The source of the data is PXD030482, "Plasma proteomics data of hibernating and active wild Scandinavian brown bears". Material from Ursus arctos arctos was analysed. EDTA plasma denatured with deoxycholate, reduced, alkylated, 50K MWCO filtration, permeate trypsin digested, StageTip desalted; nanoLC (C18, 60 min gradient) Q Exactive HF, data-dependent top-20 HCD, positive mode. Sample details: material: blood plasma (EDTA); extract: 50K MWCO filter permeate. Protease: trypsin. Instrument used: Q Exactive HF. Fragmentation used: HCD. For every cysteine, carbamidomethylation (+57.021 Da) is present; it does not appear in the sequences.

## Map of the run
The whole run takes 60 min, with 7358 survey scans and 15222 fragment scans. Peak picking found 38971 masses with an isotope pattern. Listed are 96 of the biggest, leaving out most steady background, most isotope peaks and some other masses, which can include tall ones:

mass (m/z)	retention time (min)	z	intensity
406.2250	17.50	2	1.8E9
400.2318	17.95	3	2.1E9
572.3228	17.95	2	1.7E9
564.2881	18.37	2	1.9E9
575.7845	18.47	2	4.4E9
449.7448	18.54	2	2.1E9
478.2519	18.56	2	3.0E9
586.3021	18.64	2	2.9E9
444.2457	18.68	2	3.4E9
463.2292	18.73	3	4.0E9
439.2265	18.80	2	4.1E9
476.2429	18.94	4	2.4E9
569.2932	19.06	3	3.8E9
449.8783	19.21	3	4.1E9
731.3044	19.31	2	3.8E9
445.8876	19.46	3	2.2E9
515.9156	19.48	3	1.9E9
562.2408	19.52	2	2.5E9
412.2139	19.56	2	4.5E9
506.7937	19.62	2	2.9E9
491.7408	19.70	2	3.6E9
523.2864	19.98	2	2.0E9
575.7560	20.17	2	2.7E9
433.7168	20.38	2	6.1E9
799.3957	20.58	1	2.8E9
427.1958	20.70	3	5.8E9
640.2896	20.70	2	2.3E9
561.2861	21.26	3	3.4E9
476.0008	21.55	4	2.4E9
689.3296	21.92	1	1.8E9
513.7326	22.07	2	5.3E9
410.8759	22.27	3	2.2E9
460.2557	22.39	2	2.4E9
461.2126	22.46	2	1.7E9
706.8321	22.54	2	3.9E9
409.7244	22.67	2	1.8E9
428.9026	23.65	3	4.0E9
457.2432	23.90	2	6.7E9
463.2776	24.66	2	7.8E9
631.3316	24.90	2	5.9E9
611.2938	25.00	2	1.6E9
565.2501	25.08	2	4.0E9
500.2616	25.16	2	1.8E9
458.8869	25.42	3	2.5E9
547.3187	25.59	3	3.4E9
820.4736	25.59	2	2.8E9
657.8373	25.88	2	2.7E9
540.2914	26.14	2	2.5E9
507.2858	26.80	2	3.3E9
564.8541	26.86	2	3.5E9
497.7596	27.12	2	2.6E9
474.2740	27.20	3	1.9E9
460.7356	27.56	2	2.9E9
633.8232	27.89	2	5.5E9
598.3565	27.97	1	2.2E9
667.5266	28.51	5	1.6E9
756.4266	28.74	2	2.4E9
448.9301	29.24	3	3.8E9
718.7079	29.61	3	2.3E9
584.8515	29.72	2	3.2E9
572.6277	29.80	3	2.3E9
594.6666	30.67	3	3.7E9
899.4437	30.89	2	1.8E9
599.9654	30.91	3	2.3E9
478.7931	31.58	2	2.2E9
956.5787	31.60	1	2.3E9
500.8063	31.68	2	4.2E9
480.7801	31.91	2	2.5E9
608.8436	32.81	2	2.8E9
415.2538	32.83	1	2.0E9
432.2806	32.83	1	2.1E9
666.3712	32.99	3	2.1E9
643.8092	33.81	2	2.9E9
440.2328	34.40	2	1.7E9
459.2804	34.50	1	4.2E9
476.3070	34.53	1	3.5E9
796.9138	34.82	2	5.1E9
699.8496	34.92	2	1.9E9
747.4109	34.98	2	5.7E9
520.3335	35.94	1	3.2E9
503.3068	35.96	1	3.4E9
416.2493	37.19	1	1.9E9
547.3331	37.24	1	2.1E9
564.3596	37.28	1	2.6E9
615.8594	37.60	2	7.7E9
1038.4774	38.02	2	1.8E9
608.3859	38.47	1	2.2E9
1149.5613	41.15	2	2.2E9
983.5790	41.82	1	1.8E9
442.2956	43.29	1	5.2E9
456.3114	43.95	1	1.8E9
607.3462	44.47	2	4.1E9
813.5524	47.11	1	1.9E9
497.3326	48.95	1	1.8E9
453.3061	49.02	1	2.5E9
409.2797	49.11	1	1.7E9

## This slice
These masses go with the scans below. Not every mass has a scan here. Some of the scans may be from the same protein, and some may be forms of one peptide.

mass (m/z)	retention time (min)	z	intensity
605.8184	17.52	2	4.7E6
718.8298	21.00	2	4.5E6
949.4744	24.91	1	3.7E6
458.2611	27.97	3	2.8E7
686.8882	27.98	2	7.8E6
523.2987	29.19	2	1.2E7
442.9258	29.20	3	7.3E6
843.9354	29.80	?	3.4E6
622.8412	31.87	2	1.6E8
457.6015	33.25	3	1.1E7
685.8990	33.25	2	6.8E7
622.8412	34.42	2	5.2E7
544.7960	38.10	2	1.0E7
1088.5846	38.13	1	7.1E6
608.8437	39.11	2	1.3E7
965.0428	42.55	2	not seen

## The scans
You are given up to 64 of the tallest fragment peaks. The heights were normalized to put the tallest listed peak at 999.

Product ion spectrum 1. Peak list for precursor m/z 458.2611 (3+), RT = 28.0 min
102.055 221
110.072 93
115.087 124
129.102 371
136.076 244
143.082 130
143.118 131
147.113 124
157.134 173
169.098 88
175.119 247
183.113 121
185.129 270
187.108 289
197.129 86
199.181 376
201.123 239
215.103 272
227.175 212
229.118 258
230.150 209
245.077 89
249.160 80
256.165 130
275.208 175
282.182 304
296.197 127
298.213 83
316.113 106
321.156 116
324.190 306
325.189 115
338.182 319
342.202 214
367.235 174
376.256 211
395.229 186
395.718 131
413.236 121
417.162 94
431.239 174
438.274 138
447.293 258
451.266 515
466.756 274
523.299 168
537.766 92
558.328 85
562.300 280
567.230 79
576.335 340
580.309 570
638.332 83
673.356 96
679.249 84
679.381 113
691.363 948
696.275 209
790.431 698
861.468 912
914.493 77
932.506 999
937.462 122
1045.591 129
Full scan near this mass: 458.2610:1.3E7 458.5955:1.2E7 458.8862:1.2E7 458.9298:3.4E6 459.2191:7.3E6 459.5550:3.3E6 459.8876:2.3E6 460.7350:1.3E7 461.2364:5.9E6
Candidate sequences:
1. VS(fo)LLAAVDEATKK, low, 45%
2. (fo)-VSLLAAVDEATKK, very low, 35%
Positional isomers that this scan does not fully resolve.
From: Apolipoprotein A-I (APOA1, A0A452S0P0, Ursus americanus), if the peptide is right
Fragment assignments for the first candidate:
y1: 147.113
y2: 275.208
y3: 376.256
y4: 447.293
y5: 576.335
y6: 691.363
y7: 790.431
y7^2: 395.718
y8: 861.468
y8^2: 431.239
y9: 932.506
y9^2: 466.756
y10: 1045.591
y10^2: 523.299
b2: 215.103
y1-H2O: 129.102
y5-H2O: 558.328
y6-H2O: 673.356
y9-H2O: 914.493
a2: 187.108
int AA-CO: 115.087
int AA: 143.082
int LA-CO: 157.134
int LA: 185.129
int LL-CO: 199.181
int S(fo)L-CO: 201.123
int LL: 227.175
int S(fo)L: 229.118
int TK: 230.150
int DE: 245.077
int LAA: 256.165
int LLA: 298.213
int DEA: 316.113
int S(fo)LL-H2O: 324.190
int S(fo)LL: 342.202
int DEAT: 417.162
immonium E: 102.055

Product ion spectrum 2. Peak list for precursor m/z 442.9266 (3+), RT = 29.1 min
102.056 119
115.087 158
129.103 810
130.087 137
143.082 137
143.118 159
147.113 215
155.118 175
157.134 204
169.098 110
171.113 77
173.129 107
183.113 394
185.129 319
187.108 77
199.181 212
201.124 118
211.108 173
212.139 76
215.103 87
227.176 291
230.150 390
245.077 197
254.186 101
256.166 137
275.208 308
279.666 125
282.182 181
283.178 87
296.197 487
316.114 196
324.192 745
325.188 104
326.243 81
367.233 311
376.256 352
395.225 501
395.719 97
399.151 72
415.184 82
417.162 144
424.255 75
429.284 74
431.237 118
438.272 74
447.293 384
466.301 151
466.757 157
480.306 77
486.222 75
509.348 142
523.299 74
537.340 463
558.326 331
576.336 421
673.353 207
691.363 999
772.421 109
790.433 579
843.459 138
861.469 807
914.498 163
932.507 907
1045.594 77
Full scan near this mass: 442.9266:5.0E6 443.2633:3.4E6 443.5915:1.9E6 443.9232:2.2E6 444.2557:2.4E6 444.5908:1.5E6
Candidate sequences:
1. VS(-h2o)LLAAVDEATKK, moderate, 75%
From: Apolipoprotein A-I (APOA1, A0A452S0P0, Ursus americanus), if the peptide is right
Fragment assignments:
y1: 147.113
y2: 275.208
y3: 376.256
y4: 447.293
y5: 576.336
y6: 691.363
y7: 790.433
y7^2: 395.719
y8: 861.469
y8^2: 431.237
y9: 932.507
y9^2: 466.757
y10: 1045.594
y10^2: 523.299
b2: 169.098
b3: 282.182
b5: 466.301
b6: 537.340
y1-H2O: 129.103
y1-NH3: 130.087
y4-H2O: 429.284
y5-H2O: 558.326
y5-H2O^2: 279.666
y6-H2O: 673.353
y7-H2O: 772.421
y8-H2O: 843.459
y9-H2O: 914.498
a3: 254.186
a6: 509.348
int AA-CO: 115.087
int AA: 143.082
int AV-CO: 143.118
int S(-h2o)L-CO: 155.118
int LA-CO: 157.134
int AV: 171.113
int S(-h2o)L: 183.113
int LA: 185.129
int VD-CO: 187.108
int LL-CO: 199.181
int TK-H2O: 212.139
int VD: 215.103
int LL: 227.176
int TK: 230.150
int DE: 245.077
int LAA: 256.166
int S(-h2o)LL: 296.197
int DEA: 316.114
int S(-h2o)LLA: 367.233
int AVDE: 415.184
int DEAT: 417.162
immonium E: 102.056

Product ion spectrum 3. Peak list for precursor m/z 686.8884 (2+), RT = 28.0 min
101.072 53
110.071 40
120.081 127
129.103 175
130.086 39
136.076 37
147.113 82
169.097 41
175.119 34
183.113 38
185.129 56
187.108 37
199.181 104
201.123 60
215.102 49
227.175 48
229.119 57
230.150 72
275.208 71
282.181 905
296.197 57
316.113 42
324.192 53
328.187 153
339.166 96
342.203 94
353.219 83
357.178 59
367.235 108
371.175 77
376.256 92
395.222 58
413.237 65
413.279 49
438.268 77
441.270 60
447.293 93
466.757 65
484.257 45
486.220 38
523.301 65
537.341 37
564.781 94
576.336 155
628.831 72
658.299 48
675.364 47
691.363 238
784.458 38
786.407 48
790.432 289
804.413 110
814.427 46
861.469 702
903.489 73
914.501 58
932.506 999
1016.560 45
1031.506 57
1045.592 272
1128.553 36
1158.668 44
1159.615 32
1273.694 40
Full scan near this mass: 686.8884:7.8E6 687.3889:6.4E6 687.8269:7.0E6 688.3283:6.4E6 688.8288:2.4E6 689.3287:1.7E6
Candidate sequences:
1. VS(fo)LLAAVDEATKK, low, 60%
2. (fo)-VSLLAAVDEATKK, very low, 25%
Positional isomers that this scan does not fully resolve.
From: Apolipoprotein A-I (APOA1, A0A452S0P0, Ursus americanus)
Fragment assignments for the first candidate:
y1: 147.113
y2: 275.208
y3: 376.256
y4: 447.293
y5: 576.336
y6: 691.363
y7: 790.432
y8: 861.469
y9: 932.506
y9^2: 466.757
y10: 1045.592
y10^2: 523.301
y11: 1158.668
y12: 1273.694
b2: 215.102
b3: 328.187
b4: 441.270
y1-H2O: 129.103
y1-NH3: 130.086
y9-H2O: 914.501
a2: 187.108
a4: 413.279
int LA: 185.129
int LL-CO: 199.181
int S(fo)L-CO: 201.123
int LL: 227.175
int S(fo)L: 229.119
int TK: 230.150
int DEA: 316.113
int S(fo)LL-H2O: 324.192
int S(fo)LL: 342.203
int AAVD: 357.178
int S(fo)LLA: 413.237

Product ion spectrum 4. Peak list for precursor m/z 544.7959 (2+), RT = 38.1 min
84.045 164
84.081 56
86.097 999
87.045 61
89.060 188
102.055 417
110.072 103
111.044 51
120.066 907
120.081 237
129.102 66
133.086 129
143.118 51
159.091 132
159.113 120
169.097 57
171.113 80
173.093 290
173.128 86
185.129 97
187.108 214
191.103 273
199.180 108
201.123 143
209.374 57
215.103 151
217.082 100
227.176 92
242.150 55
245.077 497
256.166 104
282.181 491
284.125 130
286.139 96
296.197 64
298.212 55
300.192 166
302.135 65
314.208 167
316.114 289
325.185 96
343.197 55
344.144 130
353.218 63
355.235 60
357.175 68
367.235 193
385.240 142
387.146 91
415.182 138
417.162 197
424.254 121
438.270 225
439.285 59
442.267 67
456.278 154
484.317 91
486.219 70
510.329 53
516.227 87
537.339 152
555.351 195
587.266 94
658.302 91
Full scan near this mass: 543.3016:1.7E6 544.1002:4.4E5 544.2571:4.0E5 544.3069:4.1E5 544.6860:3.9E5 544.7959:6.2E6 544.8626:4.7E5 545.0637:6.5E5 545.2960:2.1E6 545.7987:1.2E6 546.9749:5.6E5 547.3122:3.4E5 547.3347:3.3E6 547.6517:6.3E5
Candidate sequences:
1. VSLLAAVDEAT, very high, 99%
From: Apolipoprotein A-I (APOA1, A0A452S0P0, Ursus americanus)
Fragment assignments:
y1: 120.066
y2: 191.103
b2: 187.108
b3: 300.192
b5: 484.317
b6: 555.351
y1-H2O: 102.055
y2-H2O: 173.093
y3-H2O: 302.135
y4-H2O: 417.162
y5-H2O: 516.227
y6-H2O: 587.266
y7-H2O: 658.302
b2-H2O: 169.097
b3-H2O: 282.181
b6-H2O: 537.339
a2: 159.113
int AV-CO: 143.118
int AV: 171.113
int SL-CO: 173.128
int LA: 185.129
int LL-CO: 199.180
int SL: 201.123
int VD: 215.103
int DE-CO: 217.082
int LL: 227.176
int AAV: 242.150
int DE: 245.077
int LAA: 256.166
int AVD: 286.139
int SLL-H2O: 296.197
int LLA: 298.212
int SLL: 314.208
int DEA: 316.114
int VDE: 344.144
int LAAV: 355.235
int AAVD: 357.175
int AVDE: 415.182
immonium E-H2O: 84.045
immonium L/I: 86.097

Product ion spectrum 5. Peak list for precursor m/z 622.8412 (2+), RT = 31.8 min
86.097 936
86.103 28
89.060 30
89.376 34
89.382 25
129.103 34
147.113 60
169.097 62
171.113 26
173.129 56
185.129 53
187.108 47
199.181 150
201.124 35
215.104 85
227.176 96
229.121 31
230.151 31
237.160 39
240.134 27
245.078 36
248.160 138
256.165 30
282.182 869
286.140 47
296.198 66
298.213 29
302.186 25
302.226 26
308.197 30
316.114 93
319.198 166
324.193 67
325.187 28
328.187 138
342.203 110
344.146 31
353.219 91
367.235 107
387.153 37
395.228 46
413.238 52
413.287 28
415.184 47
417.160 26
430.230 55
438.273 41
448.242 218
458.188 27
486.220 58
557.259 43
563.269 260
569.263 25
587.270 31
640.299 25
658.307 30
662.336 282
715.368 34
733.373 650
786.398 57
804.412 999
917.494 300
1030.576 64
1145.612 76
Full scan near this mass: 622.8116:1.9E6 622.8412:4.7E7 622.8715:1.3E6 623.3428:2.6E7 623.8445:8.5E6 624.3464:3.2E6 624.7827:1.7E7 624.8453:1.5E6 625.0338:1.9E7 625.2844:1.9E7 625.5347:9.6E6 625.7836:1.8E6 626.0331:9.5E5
Candidate sequences:
1. VS(fo)LLAAVDEATK, moderate, 80%
2. (fo)-VSLLAAVDEATK, very low, 10%
Positional isomers that this scan does not fully resolve.
From: Apolipoprotein A-I (APOA1, A0A452S0P0, Ursus americanus)
Fragment assignments for the first candidate:
y1: 147.113
y2: 248.160
y3: 319.198
y4: 448.242
y5: 563.269
y6: 662.336
y7: 733.373
y8: 804.412
y9: 917.494
y10: 1030.576
y11: 1145.612
b2: 215.104
b3: 328.187
y1-H2O: 129.103
y2-H2O: 230.151
y4-H2O: 430.230
y7-H2O: 715.368
y8-H2O: 786.398
a2: 187.108
int AV: 171.113
int LA: 185.129
int LL-CO: 199.181
int S(fo)L-CO: 201.124
int LL: 227.176
int S(fo)L: 229.121
int DE: 245.078
int LAA: 256.165
int AVD: 286.140
int LLA: 298.213
int DEA: 316.114
int S(fo)LL-H2O: 324.193
int S(fo)LL: 342.203
int VDE: 344.146
int S(fo)LLA: 413.238
int AVDE: 415.184
int DEAT: 417.160
immonium L/I: 86.097

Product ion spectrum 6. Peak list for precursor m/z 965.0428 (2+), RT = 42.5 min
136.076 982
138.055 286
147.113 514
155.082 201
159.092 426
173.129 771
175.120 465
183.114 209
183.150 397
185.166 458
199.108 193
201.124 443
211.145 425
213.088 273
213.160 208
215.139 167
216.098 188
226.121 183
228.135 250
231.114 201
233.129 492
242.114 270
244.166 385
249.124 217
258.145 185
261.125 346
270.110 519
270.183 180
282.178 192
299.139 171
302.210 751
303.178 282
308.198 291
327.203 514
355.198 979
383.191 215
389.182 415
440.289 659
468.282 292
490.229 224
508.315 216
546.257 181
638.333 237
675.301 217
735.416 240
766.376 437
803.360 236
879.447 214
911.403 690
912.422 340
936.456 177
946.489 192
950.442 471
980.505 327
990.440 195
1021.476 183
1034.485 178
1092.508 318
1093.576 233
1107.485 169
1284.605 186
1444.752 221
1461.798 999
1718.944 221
Candidate sequences:
1. LPSGLPASLLTLYLDNNK, very high, 99%
From: Lumican (LUM, A0A452R5H4, Ursus americanus)
Fragment assignments:
y1: 147.113
y4: 490.229
y6: 766.376
y7: 879.447
y8: 980.505
y9: 1093.576
y13: 1461.798
y16: 1718.944
b2: 211.145
b4: 355.198
b5: 468.282
y13-NH3: 1444.752
a2: 183.150
a3: 270.183
a4: 327.203
a5: 440.289
int PSG: 242.114
int SGL: 258.145
immonium Y: 136.076

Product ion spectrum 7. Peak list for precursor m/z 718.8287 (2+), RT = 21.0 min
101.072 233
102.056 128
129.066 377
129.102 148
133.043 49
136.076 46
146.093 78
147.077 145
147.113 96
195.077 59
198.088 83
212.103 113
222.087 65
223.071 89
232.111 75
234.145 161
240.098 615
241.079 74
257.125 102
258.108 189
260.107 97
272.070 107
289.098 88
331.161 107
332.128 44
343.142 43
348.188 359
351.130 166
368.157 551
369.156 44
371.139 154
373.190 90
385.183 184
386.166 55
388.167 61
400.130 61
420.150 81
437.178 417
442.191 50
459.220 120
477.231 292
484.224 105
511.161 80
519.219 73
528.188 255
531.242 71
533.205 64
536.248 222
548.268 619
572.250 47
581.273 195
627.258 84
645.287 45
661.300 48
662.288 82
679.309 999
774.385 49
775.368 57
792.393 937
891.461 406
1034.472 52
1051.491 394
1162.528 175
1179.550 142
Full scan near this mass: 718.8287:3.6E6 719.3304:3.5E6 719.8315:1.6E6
Candidate sequences:
1. EQQCVIMAENSK, very high, 99%
From: Plasminogen (PLG, A0A452U5Q3, Ursus maritimus)
Fragment assignments:
y1: 147.113
y2: 234.145
y3: 348.188
y4: 477.231
y5: 548.268
y6: 679.309
y7: 792.393
y8: 891.461
y9: 1051.491
y10: 1179.550
b2: 258.108
b3: 386.166
y1-H2O: 129.102
y3-NH3: 331.161
y4-H2O: 459.220
y5-NH3: 531.242
y6-H2O: 661.300
y6-NH3: 662.288
y7-H2O: 774.385
y7-NH3: 775.368
y9-NH3: 1034.472
y10-NH3: 1162.528
y10-H2O^2: 581.273
b2-H2O: 240.098
b2-NH3: 241.079
b3-H2O: 368.157
b4-H2O: 528.188
b5-H2O: 627.258
a1: 102.056
int CV-CO: 232.111
int QQ: 257.125
int CV: 260.107
int QC: 289.098
int MAE: 332.128
int CVI: 373.190
int QCV: 388.167
immonium Q: 101.072
immonium C(cam): 133.043

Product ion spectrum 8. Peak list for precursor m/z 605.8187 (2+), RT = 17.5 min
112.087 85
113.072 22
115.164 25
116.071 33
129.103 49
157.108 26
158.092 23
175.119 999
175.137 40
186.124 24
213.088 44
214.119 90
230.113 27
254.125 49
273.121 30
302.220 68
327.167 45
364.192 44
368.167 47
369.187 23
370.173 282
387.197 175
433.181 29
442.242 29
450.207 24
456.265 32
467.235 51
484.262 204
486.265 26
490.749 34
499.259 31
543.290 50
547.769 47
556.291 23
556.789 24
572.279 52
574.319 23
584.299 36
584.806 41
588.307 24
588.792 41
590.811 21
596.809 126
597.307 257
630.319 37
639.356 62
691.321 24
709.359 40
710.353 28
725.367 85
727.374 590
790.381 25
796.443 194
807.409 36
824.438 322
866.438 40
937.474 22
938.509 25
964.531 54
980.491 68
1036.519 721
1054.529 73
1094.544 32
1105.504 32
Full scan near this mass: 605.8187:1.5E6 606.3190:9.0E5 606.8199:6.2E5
Candidate sequences:
1. VNNRPSGVPDR, moderate, 75%
Fragment assignments:
y1: 175.119
y3: 387.197
y4: 486.265
y5: 543.290
y6: 630.319
y7: 727.374
y7^2: 364.192
y8^2: 442.242
y9^2: 499.259
y10^2: 556.291
b2: 214.119
b4: 484.262
b7: 725.367
b8: 824.438
b10: 1036.519
y1-H2O: 157.108
y1-NH3: 158.092
y2-NH3: 273.121
y3-H2O: 369.187
y3-NH3: 370.173
y7-H2O: 709.359
y7-NH3: 710.353
y8-NH3: 866.438
y9-NH3: 980.491
y9-NH3^2: 490.749
y10-NH3: 1094.544
y10-NH3^2: 547.769
b4-NH3: 467.235
b8-NH3: 807.409
a2: 186.124
a4: 456.265
a8: 796.443
prec-H2O^2: 596.809
prec-NH3^2: 597.307
int PD: 213.088
immonium R-NH3: 112.087
y10^2 13C: 556.789

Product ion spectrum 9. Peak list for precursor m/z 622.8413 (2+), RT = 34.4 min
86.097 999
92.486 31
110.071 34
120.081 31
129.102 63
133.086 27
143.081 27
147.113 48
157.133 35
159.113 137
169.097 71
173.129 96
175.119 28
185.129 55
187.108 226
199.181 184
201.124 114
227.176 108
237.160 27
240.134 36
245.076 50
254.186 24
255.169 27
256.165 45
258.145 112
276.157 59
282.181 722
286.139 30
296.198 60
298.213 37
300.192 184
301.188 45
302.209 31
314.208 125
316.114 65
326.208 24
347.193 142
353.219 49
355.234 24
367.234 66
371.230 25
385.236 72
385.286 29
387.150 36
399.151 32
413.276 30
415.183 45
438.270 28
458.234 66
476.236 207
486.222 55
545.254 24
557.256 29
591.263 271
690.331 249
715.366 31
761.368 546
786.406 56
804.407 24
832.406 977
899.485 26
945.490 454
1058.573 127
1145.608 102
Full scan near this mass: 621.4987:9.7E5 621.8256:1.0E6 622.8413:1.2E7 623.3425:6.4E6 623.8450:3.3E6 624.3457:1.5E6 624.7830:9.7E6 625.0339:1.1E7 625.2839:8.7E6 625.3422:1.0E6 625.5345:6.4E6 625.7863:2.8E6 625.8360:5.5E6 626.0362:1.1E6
Against scan 4, the neutral mass is about 156.09 Da heavier. The peaks in common include scan 4's b2 and b3. Moved by the same mass: scan 4's y1 to 276.157 (y2 here), y2 to 347.193 (y3 here).
Candidate sequences:
1. VSLLAAVDEAT(fo)K, high, 90%
From: Apolipoprotein A-I (APOA1, A0A452S0P0, Ursus americanus)
Fragment assignments:
y1: 147.113
y2: 276.157
y3: 347.193
y4: 476.236
y5: 591.263
y6: 690.331
y7: 761.368
y8: 832.406
y9: 945.490
y10: 1058.573
y11: 1145.608
b2: 187.108
b3: 300.192
b4: 413.276
y1-H2O: 129.102
y2-H2O: 258.145
b2-H2O: 169.097
b3-H2O: 282.181
a2: 159.113
int AA: 143.081
int LA-CO: 157.133
int SL-CO: 173.129
int LA: 185.129
int LL-CO: 199.181
int SL: 201.124
int LL: 227.176
int DE: 245.076
int LAA: 256.165
int AVD: 286.139
int SLL-H2O: 296.198
int LLA: 298.213
int SLL: 314.208
int DEA: 316.114
int LAAV: 355.234
int AVDE: 415.183
immonium L/I: 86.097

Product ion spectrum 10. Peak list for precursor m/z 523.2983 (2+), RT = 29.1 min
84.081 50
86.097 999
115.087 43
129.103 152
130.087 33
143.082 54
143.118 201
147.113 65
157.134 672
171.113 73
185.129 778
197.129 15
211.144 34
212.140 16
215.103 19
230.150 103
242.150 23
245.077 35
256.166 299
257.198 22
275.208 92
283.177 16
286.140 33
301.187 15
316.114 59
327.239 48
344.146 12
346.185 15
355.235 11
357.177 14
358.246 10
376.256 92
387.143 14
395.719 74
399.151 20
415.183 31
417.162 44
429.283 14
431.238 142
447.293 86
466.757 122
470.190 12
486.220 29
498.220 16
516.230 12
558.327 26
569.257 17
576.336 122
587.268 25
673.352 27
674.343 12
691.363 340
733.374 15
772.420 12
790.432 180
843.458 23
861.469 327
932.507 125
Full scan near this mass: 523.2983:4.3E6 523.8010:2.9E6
Candidate sequences:
1. LAAVDEATKK, very high, 99%
From: Apolipoprotein A-I (APOA1, A0A452S0P0, Ursus americanus)
Fragment assignments:
y1: 147.113
y2: 275.208
y3: 376.256
y4: 447.293
y5: 576.336
y6: 691.363
y6^2: 346.185
y7: 790.432
y7^2: 395.719
y8: 861.469
y8^2: 431.238
y9: 932.507
y9^2: 466.757
b2: 185.129
b3: 256.166
b4: 355.235
y1-H2O: 129.103
y1-NH3: 130.087
y2-H2O: 257.198
y3-H2O: 358.246
y4-H2O: 429.283
y5-H2O: 558.327
y6-H2O: 673.352
y7-H2O: 772.420
y8-H2O: 843.458
a2: 157.134
a4: 327.239
int AA-CO: 115.087
int AA: 143.082
int AV-CO: 143.118
int AV: 171.113
int TK-H2O: 212.140
int VD: 215.103
int TK: 230.150
int AAV: 242.150
int DE: 245.077
int ATK-H2O: 283.177
int AVD: 286.140
int ATK: 301.187
int DEA: 316.114
int VDE: 344.146
int AAVD: 357.177
int AVDE: 415.183
int DEAT: 417.162
immonium K-NH3: 84.081
immonium L/I: 86.097

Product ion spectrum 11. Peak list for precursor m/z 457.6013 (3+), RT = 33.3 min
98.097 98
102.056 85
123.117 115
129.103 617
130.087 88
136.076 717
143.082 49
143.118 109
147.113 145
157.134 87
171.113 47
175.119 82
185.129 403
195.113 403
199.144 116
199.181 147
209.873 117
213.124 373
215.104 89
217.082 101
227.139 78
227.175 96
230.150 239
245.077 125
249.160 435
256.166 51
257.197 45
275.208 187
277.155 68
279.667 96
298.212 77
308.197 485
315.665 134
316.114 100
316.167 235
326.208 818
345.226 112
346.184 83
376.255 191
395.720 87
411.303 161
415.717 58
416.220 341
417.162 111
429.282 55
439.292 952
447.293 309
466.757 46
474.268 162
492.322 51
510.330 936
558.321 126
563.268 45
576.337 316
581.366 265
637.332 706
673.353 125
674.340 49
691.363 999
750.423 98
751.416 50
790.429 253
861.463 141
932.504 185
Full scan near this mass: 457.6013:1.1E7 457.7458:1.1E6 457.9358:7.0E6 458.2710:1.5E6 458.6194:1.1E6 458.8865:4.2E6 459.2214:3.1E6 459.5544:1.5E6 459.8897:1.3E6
Relative to scan 10, the neutral mass is about 325.20 Da heavier. Shared peaks include that scan's y5, y6, y6^2, y7, y7^2, y8, y9 and y9^2. Moved by the same mass: scan 10's b2 to 510.330 (b5 here), b3 to 581.366 (b6 here).
Candidate sequences:
1. (+26)-VSLLAAVDEATKK, high, 90%
From: Apolipoprotein A-I (APOA1, A0A452S0P0, Ursus americanus)
Fragment assignments:
y1: 147.113
y2: 275.208
y3: 376.255
y4: 447.293
y5: 576.337
y6: 691.363
y6^2: 346.184
y7: 790.429
y7^2: 395.720
y8: 861.463
y9: 932.504
y9^2: 466.757
b2: 213.124
b3: 326.208
b4: 439.292
b5: 510.330
b6: 581.366
y1-H2O: 129.103
y1-NH3: 130.087
y2-H2O: 257.197
y4-H2O: 429.282
y5-H2O: 558.321
y5-H2O^2: 279.667
y6-H2O: 673.353
y6-NH3: 674.340
b2-H2O: 195.113
b3-H2O: 308.197
b5-H2O: 492.322
a1: 98.097
a2: 185.129
a3: 298.212
int AA: 143.082
int AV-CO: 143.118
int AV: 171.113
int LL-CO: 199.181
int VD: 215.104
int DE-CO: 217.082
int LL: 227.175
int TK: 230.150
int DE: 245.077
int LAA: 256.166
int DEA: 316.114
int DEAT: 417.162
immonium E: 102.056

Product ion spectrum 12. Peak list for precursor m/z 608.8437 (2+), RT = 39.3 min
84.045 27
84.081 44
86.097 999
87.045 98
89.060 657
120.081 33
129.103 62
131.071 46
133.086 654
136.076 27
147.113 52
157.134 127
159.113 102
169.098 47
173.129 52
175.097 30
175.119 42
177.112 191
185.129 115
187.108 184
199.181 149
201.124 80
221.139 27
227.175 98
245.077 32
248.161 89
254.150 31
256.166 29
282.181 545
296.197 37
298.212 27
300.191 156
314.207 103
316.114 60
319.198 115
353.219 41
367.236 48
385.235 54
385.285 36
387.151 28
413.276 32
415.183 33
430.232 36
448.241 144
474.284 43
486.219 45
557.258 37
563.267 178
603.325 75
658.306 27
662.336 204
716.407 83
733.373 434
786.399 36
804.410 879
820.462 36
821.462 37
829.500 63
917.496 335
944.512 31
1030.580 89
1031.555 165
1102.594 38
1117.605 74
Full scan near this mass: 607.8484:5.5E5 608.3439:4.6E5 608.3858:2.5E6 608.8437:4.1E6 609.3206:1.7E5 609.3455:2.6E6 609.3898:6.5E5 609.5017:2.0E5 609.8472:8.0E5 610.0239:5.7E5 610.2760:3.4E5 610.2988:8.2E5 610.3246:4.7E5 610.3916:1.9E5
Against scan 9, this peptide measures about 28.00 Da lighter. Shared peaks include scan 9's b2, b3, b4 and y1. Shifted by that mass: that scan's y2 to 248.161, y3 to 319.198, y4 to 448.241, y5 to 563.267, y6 to 662.336.
Candidate sequences:
1. VSLLAAVDEATK, very high, 99%
From: Apolipoprotein A-I (APOA1, A0A452S0P0, Ursus americanus)
Fragment assignments:
y1: 147.113
y2: 248.161
y3: 319.198
y4: 448.241
y5: 563.267
y6: 662.336
y7: 733.373
y8: 804.410
y9: 917.496
y10: 1030.580
y11: 1117.605
b2: 187.108
b3: 300.191
b4: 413.276
y1-H2O: 129.103
y4-H2O: 430.232
y8-H2O: 786.399
b2-H2O: 169.098
b3-H2O: 282.181
a2: 159.113
int LA-CO: 157.134
int SL-CO: 173.129
int LA: 185.129
int LL-CO: 199.181
int SL: 201.124
int LL: 227.175
int DE: 245.077
int LAA: 256.166
int SLL-H2O: 296.197
int LLA: 298.212
int SLL: 314.207
int DEA: 316.114
int AVDE: 415.183
immonium E-H2O: 84.045
immonium K-NH3: 84.081
immonium L/I: 86.097

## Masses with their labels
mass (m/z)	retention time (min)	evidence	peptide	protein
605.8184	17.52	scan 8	VNNRPSGVPDR (uncertain)	-
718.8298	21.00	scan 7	EQQCVIMAENSK	PLG
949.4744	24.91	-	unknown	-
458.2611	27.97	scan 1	VS(fo)LLAAVDEATKK (only a guess)	APOA1, if the peptide is right
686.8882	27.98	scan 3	VS(fo)LLAAVDEATKK (site uncertain)	APOA1
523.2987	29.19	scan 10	LAAVDEATKK	APOA1
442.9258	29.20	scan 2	VS(-h2o)LLAAVDEATKK (uncertain)	APOA1, if the peptide is right
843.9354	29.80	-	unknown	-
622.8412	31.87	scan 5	VS(fo)LLAAVDEATK (site uncertain)	APOA1
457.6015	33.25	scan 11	(+26)-VSLLAAVDEATKK	APOA1
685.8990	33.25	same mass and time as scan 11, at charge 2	(+26)-VSLLAAVDEATKK	APOA1
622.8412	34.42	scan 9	VSLLAAVDEAT(fo)K	APOA1
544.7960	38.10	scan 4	VSLLAAVDEAT	APOA1
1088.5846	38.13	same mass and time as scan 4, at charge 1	VSLLAAVDEAT	APOA1
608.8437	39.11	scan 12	VSLLAAVDEATK	APOA1
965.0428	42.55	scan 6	LPSGLPASLLTLYLDNNK	LUM

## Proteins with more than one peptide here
- Scans 3, 4, 5, 9, 10, 11 and 12: 4 peptides of Apolipoprotein A-I (APOA1, A0A452S0P0, Ursus americanus). These scans cover residues 250-262 of its 266 residues. Scans 1 and 2 may belong here too.